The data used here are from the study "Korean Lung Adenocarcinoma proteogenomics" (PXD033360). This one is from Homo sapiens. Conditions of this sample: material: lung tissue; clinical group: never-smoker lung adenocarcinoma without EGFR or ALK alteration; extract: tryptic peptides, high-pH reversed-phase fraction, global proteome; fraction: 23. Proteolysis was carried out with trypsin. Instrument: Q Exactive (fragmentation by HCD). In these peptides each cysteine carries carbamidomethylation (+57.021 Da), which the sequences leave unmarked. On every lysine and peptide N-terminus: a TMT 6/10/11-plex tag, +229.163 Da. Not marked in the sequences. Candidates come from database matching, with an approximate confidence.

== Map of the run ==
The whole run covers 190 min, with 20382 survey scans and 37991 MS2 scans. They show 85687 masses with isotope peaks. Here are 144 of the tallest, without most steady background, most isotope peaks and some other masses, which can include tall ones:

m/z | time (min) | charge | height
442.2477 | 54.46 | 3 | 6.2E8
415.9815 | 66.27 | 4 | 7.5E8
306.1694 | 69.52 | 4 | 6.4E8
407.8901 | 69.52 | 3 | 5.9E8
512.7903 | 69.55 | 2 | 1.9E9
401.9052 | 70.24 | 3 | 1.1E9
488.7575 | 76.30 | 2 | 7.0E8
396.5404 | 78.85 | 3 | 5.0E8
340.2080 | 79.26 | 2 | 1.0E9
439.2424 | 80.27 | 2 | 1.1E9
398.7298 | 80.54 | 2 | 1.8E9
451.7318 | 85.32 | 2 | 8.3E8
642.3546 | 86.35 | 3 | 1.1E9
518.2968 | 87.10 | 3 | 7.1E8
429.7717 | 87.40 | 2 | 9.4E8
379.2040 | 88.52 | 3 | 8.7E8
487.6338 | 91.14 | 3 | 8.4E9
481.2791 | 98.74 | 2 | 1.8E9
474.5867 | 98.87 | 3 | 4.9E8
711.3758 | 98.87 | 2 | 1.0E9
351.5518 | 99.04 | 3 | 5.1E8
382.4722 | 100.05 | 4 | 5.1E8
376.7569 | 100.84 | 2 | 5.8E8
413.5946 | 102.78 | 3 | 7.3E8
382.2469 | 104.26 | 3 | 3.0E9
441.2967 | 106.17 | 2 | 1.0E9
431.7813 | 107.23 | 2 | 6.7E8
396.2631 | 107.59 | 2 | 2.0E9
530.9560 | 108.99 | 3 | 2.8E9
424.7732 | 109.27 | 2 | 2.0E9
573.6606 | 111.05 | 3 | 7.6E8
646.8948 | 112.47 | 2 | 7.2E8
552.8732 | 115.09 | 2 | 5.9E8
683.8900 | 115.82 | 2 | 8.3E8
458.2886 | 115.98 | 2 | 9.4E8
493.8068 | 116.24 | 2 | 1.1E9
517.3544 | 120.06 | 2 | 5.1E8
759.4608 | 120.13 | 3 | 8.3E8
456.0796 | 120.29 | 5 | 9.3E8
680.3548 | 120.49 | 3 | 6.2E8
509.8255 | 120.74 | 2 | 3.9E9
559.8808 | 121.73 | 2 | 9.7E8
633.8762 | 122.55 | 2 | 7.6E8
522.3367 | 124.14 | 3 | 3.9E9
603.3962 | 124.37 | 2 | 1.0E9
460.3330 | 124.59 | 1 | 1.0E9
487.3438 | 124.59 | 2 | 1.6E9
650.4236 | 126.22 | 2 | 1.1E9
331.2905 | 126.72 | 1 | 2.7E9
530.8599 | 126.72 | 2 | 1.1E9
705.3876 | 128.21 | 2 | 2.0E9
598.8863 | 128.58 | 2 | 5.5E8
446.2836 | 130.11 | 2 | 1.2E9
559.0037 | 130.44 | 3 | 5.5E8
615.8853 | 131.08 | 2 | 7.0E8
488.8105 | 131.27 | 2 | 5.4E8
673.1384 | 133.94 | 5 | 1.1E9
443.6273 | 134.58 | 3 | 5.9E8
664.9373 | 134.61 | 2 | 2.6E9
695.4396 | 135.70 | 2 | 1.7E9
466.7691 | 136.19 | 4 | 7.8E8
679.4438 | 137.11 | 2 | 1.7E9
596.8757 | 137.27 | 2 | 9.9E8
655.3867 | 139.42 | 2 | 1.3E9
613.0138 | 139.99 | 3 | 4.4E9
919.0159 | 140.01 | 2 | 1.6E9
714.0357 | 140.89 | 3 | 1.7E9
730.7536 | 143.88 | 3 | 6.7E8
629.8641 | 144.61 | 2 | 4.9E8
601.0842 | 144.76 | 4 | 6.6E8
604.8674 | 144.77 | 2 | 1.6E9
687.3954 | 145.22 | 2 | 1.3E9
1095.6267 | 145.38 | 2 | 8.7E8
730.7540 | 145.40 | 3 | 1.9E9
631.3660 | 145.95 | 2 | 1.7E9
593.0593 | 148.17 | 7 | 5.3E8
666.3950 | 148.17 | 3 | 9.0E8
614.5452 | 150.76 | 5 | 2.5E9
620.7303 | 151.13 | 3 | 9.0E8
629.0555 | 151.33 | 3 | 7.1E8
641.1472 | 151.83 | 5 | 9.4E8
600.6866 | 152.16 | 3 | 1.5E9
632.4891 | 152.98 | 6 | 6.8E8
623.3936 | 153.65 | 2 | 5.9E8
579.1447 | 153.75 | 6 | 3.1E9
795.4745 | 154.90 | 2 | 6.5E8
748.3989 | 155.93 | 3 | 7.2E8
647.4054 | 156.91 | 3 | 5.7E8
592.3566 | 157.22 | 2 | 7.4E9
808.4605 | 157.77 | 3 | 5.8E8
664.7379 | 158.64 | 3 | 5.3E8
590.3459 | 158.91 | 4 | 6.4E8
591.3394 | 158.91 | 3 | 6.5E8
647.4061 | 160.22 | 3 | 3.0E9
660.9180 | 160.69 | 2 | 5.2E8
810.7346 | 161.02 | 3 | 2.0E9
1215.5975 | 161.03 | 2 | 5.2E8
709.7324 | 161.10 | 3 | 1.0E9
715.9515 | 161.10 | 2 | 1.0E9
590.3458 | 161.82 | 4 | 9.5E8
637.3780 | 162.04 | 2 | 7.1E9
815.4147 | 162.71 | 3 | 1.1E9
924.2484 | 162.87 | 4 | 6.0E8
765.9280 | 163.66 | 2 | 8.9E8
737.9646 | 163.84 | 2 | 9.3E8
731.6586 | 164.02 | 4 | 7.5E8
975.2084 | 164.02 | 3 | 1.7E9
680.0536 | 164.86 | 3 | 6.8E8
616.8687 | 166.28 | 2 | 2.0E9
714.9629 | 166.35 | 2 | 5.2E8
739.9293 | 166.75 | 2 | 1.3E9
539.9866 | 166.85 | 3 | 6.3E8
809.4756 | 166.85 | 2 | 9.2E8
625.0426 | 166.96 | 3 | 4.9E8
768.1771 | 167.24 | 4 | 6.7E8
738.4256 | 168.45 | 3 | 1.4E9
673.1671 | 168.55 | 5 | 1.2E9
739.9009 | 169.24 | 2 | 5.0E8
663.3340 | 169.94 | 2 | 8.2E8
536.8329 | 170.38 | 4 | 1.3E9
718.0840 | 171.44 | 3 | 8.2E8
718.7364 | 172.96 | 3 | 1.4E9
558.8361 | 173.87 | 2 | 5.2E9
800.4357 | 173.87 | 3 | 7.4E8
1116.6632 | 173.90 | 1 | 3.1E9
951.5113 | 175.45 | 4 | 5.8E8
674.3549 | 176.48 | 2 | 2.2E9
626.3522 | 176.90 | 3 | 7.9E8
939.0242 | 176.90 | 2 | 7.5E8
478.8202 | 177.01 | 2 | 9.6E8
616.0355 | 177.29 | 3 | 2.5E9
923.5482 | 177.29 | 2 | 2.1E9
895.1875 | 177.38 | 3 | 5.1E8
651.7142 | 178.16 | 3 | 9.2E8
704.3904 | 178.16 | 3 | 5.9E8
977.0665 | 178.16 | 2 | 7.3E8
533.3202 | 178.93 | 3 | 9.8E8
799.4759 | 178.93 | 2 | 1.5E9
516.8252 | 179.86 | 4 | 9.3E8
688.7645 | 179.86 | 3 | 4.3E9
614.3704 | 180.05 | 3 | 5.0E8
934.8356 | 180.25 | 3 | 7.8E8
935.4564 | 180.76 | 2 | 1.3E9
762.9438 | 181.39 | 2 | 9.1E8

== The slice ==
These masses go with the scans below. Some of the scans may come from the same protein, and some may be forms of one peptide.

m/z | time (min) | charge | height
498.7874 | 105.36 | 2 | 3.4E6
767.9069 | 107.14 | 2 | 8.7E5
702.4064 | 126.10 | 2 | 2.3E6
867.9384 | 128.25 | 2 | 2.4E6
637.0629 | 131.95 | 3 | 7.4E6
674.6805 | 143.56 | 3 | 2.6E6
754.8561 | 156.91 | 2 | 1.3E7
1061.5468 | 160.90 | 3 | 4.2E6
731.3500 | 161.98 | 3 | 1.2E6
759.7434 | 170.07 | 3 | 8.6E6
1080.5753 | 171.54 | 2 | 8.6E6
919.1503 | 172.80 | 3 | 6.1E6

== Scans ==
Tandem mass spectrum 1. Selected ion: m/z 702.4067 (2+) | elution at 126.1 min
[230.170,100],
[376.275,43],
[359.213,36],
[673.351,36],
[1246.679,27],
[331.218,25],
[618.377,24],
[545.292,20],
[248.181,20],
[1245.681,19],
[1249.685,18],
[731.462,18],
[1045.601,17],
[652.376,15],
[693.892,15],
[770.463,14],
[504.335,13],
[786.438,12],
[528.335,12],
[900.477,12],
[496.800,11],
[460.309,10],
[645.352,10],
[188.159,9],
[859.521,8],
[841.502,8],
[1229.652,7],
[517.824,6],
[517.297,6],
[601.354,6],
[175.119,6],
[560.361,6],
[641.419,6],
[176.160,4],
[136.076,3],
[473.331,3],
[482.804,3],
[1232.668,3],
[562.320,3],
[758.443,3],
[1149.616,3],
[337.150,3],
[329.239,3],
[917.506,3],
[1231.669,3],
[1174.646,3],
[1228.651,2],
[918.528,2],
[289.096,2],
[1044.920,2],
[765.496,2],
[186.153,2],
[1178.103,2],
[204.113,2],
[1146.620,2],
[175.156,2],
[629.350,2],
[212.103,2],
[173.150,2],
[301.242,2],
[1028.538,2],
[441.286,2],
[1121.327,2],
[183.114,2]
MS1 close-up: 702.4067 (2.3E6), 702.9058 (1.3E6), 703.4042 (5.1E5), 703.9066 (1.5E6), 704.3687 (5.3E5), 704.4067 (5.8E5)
Peaks accounted for:
mz,ion
376.275,y1
504.335,y2
618.377,y3
731.462,y4
859.521,y5
1045.601,y6
359.213,b1
545.292,b2
673.351,b3
786.438,b4
900.477,b5
1028.538,b6
601.354,y3-NH3
331.218,a1
517.297,a2
645.352,a3
758.443,a4
693.892,parent-NH3 2+
230.170,cleaved tag
Best match: EWQLNQK, 99%
From: Phosphoinositide 3-kinase adapter protein 1 (PIK3AP1, Q6ZUJ8)

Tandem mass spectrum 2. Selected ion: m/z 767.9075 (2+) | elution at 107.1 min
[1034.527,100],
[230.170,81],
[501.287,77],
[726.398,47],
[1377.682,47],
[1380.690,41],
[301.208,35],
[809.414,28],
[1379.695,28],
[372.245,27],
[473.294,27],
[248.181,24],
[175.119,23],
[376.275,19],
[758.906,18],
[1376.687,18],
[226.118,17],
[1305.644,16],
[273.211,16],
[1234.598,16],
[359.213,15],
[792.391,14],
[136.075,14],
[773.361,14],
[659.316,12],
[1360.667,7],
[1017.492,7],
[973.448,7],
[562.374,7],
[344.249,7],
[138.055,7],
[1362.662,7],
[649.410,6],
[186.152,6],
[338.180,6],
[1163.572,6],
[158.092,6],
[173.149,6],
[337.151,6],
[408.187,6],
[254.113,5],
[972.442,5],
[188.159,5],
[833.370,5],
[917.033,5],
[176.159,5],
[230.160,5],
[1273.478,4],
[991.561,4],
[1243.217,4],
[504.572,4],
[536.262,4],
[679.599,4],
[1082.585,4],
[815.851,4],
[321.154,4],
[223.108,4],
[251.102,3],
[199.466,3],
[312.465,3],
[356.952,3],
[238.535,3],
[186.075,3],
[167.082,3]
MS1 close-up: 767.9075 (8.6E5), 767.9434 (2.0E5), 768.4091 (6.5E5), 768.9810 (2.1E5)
Peaks accounted for:
mz,ion
175.119,y1
338.180,y2
809.414,y7
1034.527,y9
1163.572,y10
1234.598,y11
301.208,b1
372.245,b2
501.287,b3
726.398,b5
158.092,y1-NH3
321.154,y2-NH3
408.187,y3-NH3
792.391,y7-NH3
1017.492,y9-NH3
273.211,a1
344.249,a2
473.294,a3
758.906,parent-H2O 2+
223.108,int SY-CO
226.118,int PQ
251.102,int SY
136.075,imm Y
230.170,cleaved tag
Best match: AAEPQPSSLSYR, 99%
From: Membrane-bound glycerophospholipid O-acyltransferase 1 (MBOAT1, Q6ZNC8)

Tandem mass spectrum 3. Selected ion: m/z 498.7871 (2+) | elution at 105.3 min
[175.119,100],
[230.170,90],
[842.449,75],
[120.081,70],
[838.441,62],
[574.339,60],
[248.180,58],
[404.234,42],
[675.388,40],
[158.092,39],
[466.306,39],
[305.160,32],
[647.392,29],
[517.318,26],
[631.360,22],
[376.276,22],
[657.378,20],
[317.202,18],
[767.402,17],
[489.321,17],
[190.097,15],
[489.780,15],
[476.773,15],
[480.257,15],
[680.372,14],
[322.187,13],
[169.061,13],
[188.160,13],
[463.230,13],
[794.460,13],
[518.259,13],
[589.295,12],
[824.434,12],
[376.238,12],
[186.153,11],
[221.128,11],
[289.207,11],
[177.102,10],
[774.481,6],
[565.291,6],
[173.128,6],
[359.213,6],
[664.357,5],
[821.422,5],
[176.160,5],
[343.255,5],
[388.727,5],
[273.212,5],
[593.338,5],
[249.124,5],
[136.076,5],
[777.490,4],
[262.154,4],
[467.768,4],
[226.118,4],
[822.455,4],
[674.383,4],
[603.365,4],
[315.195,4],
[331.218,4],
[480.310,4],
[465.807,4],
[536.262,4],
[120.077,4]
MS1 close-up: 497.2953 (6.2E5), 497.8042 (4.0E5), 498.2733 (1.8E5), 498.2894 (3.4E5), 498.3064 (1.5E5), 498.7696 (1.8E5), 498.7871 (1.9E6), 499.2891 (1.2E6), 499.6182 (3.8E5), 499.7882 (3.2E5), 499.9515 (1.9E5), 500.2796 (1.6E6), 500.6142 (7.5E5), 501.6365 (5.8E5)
Peaks accounted for:
mz,ion
175.119,y1
322.187,y2
480.257,y4
593.338,y5
680.372,y6
317.202,b1
404.234,b2
517.318,b3
574.339,b4
675.388,b5
822.455,b6
158.092,y1-NH3
305.160,y2-NH3
463.230,y4-NH3
657.378,b5-H2O
289.207,a1
376.238,a2
489.321,a3
647.392,a5
794.460,a6
489.780,parent-H2O 2+
221.128,int TF-CO
249.124,int TF
120.081,imm F
230.170,cleaved tag
Best match: SSIGTFR, 98%
From: EGF-containing fibulin-like extracellular matrix protein 1 (EFEMP1, Q12805)

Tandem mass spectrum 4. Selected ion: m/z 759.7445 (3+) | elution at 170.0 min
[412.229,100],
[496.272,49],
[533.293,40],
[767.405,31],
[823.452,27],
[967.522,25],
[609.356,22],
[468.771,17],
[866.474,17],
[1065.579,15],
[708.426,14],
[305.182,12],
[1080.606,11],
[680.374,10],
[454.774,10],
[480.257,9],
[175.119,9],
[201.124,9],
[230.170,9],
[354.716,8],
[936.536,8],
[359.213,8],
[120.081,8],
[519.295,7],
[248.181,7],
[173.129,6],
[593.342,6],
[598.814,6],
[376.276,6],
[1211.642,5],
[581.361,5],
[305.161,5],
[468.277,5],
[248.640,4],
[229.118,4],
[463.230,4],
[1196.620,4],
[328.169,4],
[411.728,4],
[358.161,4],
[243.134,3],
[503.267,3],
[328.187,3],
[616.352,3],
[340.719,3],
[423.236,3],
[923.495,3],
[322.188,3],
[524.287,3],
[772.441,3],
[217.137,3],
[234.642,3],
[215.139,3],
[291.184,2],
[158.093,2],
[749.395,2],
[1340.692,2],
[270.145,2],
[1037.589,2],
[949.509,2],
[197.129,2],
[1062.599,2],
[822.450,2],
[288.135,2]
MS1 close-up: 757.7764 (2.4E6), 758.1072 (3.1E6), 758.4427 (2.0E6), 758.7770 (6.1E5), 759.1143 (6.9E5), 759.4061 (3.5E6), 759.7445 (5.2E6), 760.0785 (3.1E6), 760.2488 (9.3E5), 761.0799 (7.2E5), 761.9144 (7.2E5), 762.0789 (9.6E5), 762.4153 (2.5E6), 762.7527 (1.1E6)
Peaks accounted for:
mz,ion
175.119,y1
322.188,y2
423.236,y3
480.257,y4
593.342,y5
680.374,y6
767.405,y7
866.474,y8
967.522,y9
1080.606,y10
1211.642,y11
1340.692,y12
359.213,b1
496.272,b2
248.640,b2 2+
609.356,b3
305.182,b3 2+
708.426,b4
354.716,b4 2+
823.452,b5
412.229,b5 2+
936.536,b6
468.771,b6 2+
1065.579,b7
533.293,b7 2+
1196.620,b8
598.814,b8 2+
158.093,y1-NH3
305.161,y2-NH3
463.230,y4-NH3
749.395,y7-H2O
949.509,y9-H2O
1062.599,y10-H2O
524.287,b7-H2O 2+
468.277,a2
581.361,a3
1037.589,a7
173.129,int TV-CO
197.129,int LT-H2O
201.124,int TV
215.139,int LT
229.118,int DL
243.134,int LE
328.187,int IVD
358.161,int DLE
120.081,imm F
230.170,cleaved tag
Best match: EHIVDLEMLTVSSIGTFR selected as M+1, 99%
From: EGF-containing fibulin-like extracellular matrix protein 1 (EFEMP1, Q12805)

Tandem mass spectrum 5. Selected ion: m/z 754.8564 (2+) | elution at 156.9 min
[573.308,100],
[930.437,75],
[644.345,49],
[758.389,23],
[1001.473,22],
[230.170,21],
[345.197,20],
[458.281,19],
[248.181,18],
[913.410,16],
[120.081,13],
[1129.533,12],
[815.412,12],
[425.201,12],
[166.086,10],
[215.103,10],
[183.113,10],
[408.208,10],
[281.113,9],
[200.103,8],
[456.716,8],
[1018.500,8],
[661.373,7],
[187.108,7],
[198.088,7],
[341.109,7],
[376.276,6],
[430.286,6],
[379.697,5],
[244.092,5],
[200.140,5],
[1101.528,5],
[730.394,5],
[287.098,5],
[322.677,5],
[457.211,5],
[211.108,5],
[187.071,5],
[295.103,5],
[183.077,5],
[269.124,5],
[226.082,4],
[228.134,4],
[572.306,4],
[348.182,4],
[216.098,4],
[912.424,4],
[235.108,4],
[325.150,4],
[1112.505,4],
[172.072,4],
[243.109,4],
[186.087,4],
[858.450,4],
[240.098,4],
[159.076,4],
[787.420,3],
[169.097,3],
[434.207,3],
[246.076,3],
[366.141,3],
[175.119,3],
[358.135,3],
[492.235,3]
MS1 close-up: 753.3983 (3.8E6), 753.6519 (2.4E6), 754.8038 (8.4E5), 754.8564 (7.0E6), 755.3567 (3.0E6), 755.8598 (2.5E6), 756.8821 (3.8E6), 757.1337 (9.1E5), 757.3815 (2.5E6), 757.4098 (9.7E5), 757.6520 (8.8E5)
Peaks accounted for:
mz,ion
166.086,y1
281.113,y2
345.197,b1
458.281,b2
573.308,b3
644.345,b4
758.389,b5
815.412,b6
930.437,b7
1001.473,b8
1129.533,b9
912.424,b7-H2O
913.410,b7-NH3
1112.505,b9-NH3
430.286,a2
730.394,a5
787.420,a6
159.076,int DA-CO
172.072,int NG
186.087,int AN
187.071,int DA
187.108,int VD-CO
200.103,int AQ
200.140,int QV-CO
215.103,int VD
228.134,int QV
243.109,int ANG
244.092,int GDA
287.098,int NGD
358.135,int DANG
120.081,imm F
230.170,cleaved tag
Best match: DLDANGDAQVDF, 99%
From: Protein S100-P (S100P, P25815)

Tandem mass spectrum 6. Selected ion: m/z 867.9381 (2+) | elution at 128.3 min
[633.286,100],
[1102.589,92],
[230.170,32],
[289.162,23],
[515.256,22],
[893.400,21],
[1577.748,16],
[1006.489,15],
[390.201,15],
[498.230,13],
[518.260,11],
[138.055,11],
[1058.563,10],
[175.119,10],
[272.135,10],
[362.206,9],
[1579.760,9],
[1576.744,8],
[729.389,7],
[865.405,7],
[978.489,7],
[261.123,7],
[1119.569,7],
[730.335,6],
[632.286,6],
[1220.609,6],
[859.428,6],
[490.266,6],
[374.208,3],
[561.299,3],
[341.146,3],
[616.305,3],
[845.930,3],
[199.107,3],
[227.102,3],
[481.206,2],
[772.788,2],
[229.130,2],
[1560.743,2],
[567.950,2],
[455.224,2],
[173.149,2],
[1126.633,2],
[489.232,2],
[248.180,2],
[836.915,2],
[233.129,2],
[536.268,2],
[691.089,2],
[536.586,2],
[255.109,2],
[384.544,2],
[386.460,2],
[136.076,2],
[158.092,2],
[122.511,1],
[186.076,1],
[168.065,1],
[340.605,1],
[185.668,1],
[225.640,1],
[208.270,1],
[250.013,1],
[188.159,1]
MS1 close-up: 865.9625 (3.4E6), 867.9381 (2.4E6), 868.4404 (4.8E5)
Peaks accounted for:
mz,ion
175.119,y1
289.162,y2
515.256,y4
616.305,y5
729.389,y6
1102.589,y9
390.201,b1
518.260,b2
633.286,b3
730.335,b4
893.400,b5
1006.489,b6
1119.569,b7
1220.609,b8
1560.743,b11
158.092,y1-NH3
272.135,y2-NH3
498.230,y4-NH3
362.206,a1
490.266,a2
865.405,a5
978.489,a6
859.428,parent-NH3 2+
199.107,int TP
227.102,int PE
233.129,int PY-CO
261.123,int PY
341.146,int QDP
374.208,int PYI
489.232,int DPYI
136.076,imm Y
230.170,cleaved tag
Best match: CQDPYILTPENR, 99%
From: EGF-containing fibulin-like extracellular matrix protein 1 (EFEMP1, Q12805)

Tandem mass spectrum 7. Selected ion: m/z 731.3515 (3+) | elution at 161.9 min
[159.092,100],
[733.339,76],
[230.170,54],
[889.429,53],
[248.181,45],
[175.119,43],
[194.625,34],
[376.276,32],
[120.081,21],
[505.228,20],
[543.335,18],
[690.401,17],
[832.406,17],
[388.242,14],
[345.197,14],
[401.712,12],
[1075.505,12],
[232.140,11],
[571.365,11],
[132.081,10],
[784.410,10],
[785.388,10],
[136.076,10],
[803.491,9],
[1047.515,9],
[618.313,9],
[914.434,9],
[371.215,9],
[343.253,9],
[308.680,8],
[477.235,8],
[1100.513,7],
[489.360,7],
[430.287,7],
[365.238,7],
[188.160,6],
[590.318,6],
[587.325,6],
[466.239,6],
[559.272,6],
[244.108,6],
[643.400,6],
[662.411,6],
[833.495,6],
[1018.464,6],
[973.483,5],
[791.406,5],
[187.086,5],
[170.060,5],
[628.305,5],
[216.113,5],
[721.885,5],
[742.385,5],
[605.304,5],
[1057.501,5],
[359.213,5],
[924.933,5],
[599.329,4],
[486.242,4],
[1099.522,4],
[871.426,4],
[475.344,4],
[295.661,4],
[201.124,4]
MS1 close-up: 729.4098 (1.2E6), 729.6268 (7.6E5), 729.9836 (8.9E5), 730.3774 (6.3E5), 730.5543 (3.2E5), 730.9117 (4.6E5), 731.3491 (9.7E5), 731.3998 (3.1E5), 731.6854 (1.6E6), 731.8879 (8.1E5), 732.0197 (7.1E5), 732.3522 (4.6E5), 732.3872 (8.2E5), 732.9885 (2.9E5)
Peaks accounted for:
mz,ion
175.119,y1
388.242,y3
194.625,y3 2+
308.680,y5 2+
401.712,y7 2+
559.272,y9 2+
345.197,b1
505.228,b2
618.313,b3
733.339,b4
832.406,b5
889.429,b6
1075.505,b7
371.215,y3-NH3
486.242,y4-NH3
599.329,y5-NH3
784.410,y7-H2O
785.388,y7-NH3
914.434,y8-NH3
1099.522,y9-H2O
1100.513,y9-NH3
871.426,b6-H2O
1057.501,b7-H2O
477.235,a2
590.318,a3
1047.515,a7
216.113,int GW-CO
244.108,int GW
159.092,imm W
230.170,cleaved tag
Best match: DCIDVGWWEGELN(deam)GRR, 99%
From: SH3 domain-containing kinase-binding protein 1 (SH3KBP1, Q96B97)

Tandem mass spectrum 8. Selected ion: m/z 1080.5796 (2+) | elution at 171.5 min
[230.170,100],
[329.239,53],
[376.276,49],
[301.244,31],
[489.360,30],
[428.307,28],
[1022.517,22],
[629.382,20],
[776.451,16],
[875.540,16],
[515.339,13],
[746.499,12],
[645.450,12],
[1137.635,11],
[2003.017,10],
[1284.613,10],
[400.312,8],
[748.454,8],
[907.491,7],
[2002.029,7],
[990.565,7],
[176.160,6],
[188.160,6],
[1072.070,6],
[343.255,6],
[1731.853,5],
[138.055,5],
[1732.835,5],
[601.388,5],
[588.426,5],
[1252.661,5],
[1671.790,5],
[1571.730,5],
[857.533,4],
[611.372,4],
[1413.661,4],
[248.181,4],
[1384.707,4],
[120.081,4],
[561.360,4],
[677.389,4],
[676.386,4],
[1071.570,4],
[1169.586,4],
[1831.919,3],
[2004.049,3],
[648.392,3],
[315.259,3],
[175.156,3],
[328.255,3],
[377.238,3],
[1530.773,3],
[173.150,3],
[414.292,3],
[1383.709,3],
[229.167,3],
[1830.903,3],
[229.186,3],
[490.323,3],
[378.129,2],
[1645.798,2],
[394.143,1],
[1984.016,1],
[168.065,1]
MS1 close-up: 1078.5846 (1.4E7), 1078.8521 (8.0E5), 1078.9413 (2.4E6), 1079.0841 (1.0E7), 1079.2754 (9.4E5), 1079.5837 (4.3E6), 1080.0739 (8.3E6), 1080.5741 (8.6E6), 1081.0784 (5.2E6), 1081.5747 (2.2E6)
Peaks accounted for:
mz,ion
376.276,y1
489.360,y2
588.426,y3
645.450,y4
746.499,y5
875.540,y6
990.565,y7
1137.635,y8
1252.661,y9
1383.709,y10
1530.773,y11
1731.853,y13
1830.903,y14
329.239,b1
428.307,b2
515.339,b3
629.382,b4
776.451,b5
907.491,b6
1022.517,b7
1169.586,b8
1284.613,b9
1413.661,b10
1571.730,b12
857.533,y6-H2O
611.372,b4-H2O
301.244,a1
400.312,a2
601.388,a4
748.454,a5
1071.570,parent-NH3 2+
378.129,int DFD
394.143,int FMD
120.081,imm F
230.170,cleaved tag
1072.070,parent-NH3 2+ iso1
1384.707,y10 iso1
1831.919,y14 iso1
Best match: VVSNFMDFDETGVLK selected as M+1, 99%
From: Cytosolic 5'-nucleotidase 3A (NT5C3A, Q9H0P0)

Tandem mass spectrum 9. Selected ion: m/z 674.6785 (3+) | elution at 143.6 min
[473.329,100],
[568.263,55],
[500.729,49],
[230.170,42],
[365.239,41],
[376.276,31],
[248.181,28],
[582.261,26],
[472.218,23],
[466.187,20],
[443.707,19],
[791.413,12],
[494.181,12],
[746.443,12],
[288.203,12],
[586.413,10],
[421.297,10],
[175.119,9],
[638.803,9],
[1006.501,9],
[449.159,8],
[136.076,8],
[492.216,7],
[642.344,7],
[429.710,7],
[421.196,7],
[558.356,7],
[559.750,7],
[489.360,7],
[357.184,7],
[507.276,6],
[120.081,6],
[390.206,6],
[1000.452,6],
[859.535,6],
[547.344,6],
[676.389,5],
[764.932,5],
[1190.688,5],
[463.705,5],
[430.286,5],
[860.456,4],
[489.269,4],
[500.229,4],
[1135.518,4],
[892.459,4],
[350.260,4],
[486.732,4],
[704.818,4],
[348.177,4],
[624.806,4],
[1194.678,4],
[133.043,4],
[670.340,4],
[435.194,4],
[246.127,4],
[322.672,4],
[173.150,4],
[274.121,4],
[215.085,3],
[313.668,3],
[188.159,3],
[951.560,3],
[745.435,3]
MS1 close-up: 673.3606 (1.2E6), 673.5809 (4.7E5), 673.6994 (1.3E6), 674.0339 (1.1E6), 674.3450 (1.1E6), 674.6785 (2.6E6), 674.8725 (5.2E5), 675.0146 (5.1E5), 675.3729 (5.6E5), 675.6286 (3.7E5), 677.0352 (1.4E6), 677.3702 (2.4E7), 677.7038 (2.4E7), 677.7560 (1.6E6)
Peaks accounted for:
mz,ion
376.276,y1
473.329,y2
586.413,y3
746.443,y4
859.535,y5
489.269,b2
443.707,b5 2+
472.218,b6 2+
1000.452,b7
500.729,b7 2+
582.261,b8 2+
638.803,b9 2+
435.194,b5-NH3 2+
463.705,b6-NH3 2+
492.216,b7-NH3 2+
246.127,int LC-CO
274.121,int LC
133.043,imm C(cam)
136.076,imm Y
230.170,cleaved tag
Best match: CVN(-nh3)HYGGYLCLPK, 40%; or something else, 60%
From: EGF-containing fibulin-like extracellular matrix protein 1 (EFEMP1, Q12805), if the peptide is right

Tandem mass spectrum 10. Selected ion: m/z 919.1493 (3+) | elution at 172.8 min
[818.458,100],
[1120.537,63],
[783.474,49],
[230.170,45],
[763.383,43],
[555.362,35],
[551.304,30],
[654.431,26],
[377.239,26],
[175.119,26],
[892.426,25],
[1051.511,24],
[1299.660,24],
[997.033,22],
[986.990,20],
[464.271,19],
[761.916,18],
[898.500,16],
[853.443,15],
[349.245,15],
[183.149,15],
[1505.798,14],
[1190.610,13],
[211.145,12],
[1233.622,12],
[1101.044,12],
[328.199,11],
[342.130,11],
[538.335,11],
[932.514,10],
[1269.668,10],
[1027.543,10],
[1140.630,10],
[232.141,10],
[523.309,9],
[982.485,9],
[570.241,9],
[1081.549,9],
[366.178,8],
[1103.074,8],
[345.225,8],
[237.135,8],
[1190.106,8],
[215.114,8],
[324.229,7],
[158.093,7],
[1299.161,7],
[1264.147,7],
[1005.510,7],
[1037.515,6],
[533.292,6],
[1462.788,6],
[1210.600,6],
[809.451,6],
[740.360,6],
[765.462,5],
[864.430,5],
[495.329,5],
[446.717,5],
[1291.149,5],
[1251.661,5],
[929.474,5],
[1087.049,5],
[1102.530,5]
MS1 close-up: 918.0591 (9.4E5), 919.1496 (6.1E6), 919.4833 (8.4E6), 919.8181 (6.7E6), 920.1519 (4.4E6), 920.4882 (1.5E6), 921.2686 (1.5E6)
Peaks accounted for:
mz,ion
175.119,y1
232.141,y2
345.225,y3
555.362,y5
654.431,y6
783.474,y7
898.500,y8
1027.543,y9
1140.630,y10
1269.668,y11
761.916,y13 2+
818.458,y14 2+
932.514,y16 2+
997.033,y17 2+
1103.074,y19 2+
1190.106,y21 2+
377.239,b1
464.271,b2
551.304,b3
763.383,b5
892.426,b6
1005.510,b7
1120.537,b8
1233.622,b9
929.474,b14 2+
986.990,b15 2+
1051.511,b16 2+
1101.044,b17 2+
158.093,y1-NH3
215.114,y2-NH3
328.199,y3-NH3
538.335,y5-NH3
765.462,y7-H2O
1251.661,y11-H2O
1505.798,y13-NH3
809.451,y14-H2O 2+
533.292,b3-H2O
1102.530,b8-H2O
349.245,a1
523.309,a3
864.430,a6
183.149,int LP-CO
211.145,int LP
324.229,int PIL
342.130,int PDE
570.241,int PDEID
740.360,int PRELED
230.170,cleaved tag
1190.610,y21 2+ iso1
Best match: FSSPDEIDLPRELEDEVPILGR, 99%
From: Transport and Golgi organization protein 1 homolog (MIA3, Q5JRA6)

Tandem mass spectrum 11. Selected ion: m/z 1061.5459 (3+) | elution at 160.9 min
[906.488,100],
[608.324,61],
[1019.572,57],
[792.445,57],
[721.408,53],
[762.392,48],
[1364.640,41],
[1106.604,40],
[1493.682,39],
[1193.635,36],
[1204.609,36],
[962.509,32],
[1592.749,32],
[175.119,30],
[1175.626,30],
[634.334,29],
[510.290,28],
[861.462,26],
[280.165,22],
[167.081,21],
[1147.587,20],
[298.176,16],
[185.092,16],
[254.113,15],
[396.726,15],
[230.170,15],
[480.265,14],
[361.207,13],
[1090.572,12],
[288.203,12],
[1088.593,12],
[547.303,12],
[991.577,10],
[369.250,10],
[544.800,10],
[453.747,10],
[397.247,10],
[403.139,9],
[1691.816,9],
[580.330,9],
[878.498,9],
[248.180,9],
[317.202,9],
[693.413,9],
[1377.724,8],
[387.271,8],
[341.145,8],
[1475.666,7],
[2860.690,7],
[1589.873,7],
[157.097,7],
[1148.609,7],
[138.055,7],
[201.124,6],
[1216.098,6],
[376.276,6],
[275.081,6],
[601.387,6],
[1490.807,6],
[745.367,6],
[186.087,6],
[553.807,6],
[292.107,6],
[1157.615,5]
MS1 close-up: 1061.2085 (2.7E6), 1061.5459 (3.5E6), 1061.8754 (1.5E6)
Peaks accounted for:
mz,ion
175.119,y1
288.203,y2
387.271,y3
547.303,y4
634.334,y5
762.392,y6
861.462,y7
962.509,y8
1090.572,y9
1147.587,y10
1204.609,y11
1364.640,y12
1493.682,y13
1592.749,y14
1691.816,y15
317.202,b1
480.265,b2
608.324,b3
721.408,b4
792.445,b5
906.488,b6
1019.572,b7
1106.604,b8
1193.635,b9
1377.724,b11
1490.807,b12
1589.873,b13
745.367,y6-NH3
1475.666,y13-H2O
1088.593,b8-H2O
1175.626,b9-H2O
580.330,a3
693.413,a4
878.498,a6
991.577,a7
157.097,int SP-CO
167.081,int SP-H2O
185.092,int SP
186.087,int AN
201.124,int IS
275.081,int CGG
280.165,int PSL-H2O
298.176,int PSL
397.247,int PSLV
403.139,int CGGQ
230.170,cleaved tag
Best match: SYQLANISSPSLVVECGGQTVQSCVIR selected as M+1, 99%
From: Dysferlin (DYSF, O75923)

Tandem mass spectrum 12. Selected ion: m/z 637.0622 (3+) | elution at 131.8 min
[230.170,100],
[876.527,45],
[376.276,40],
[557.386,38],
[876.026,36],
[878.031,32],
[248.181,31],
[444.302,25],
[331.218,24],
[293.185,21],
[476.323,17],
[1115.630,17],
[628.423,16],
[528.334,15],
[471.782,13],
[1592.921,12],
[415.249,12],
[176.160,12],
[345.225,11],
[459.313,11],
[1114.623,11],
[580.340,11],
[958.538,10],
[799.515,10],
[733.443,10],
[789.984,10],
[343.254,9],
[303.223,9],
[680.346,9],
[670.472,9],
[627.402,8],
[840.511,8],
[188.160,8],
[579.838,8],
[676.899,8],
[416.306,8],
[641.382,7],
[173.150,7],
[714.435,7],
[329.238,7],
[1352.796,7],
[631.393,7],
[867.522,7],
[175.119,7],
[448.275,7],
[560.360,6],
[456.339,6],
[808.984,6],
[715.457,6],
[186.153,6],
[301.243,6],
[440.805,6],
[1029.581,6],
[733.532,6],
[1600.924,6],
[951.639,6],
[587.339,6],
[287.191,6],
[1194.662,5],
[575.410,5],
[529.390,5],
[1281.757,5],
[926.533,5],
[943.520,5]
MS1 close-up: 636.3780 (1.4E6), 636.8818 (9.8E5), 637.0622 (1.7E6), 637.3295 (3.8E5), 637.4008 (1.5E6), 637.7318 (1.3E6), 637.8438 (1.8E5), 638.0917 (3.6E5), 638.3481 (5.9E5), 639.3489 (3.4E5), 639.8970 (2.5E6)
Peaks accounted for:
mz,ion
376.276,y1
733.532,y2
440.805,y3 2+
951.639,y4
476.323,y4 2+
1281.757,y7
641.382,y7 2+
1352.796,y8
676.899,y8 2+
733.443,y9 2+
789.984,y10 2+
331.218,b1
444.302,b2
557.386,b3
628.423,b4
715.457,b5
958.538,b7
1029.581,b8
303.223,a1
416.306,a2
529.390,a3
631.393,parent-NH3 3+
230.170,cleaved tag
Best match: TLLASNEAFKK, 99%
From: B-cell receptor-associated protein 31 (BCAP31, P51572)

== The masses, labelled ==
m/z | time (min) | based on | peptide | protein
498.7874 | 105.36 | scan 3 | SSIGTFR | EFEMP1
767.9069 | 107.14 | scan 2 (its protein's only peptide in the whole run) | AAEPQPSSLSYR | MBOAT1 (rests on one peptide)
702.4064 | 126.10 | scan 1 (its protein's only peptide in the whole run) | EWQLNQK | PIK3AP1 (rests on one peptide)
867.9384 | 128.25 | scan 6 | CQDPYILTPENR | EFEMP1
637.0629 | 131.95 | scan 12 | TLLASNEAFKK | BCAP31
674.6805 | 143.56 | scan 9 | CVN(-nh3)HYGGYLCLPK (only a guess) | EFEMP1, if the peptide is right
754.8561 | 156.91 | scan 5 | DLDANGDAQVDF | S100P
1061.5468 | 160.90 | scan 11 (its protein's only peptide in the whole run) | SYQLANISSPSLVVECGGQTVQSCVIR selected as M+1 | DYSF (rests on one peptide)
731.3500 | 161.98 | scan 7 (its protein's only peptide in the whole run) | DCIDVGWWEGELN(deam)GRR | SH3KBP1 (rests on one peptide)
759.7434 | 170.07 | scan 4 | EHIVDLEMLTVSSIGTFR selected as M+1 | EFEMP1
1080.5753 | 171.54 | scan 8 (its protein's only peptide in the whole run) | VVSNFMDFDETGVLK selected as M+1 | NT5C3A (rests on one peptide)
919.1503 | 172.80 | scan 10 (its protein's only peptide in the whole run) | FSSPDEIDLPRELEDEVPILGR | MIA3 (rests on one peptide)

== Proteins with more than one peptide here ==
- Scans 3, 4 and 6: 3 peptides of EGF-containing fibulin-like extracellular matrix protein 1 (EFEMP1, Q12805). These scans cover residues 365-376 and 460-477 of its 493 residues. Scan 9 may belong here too.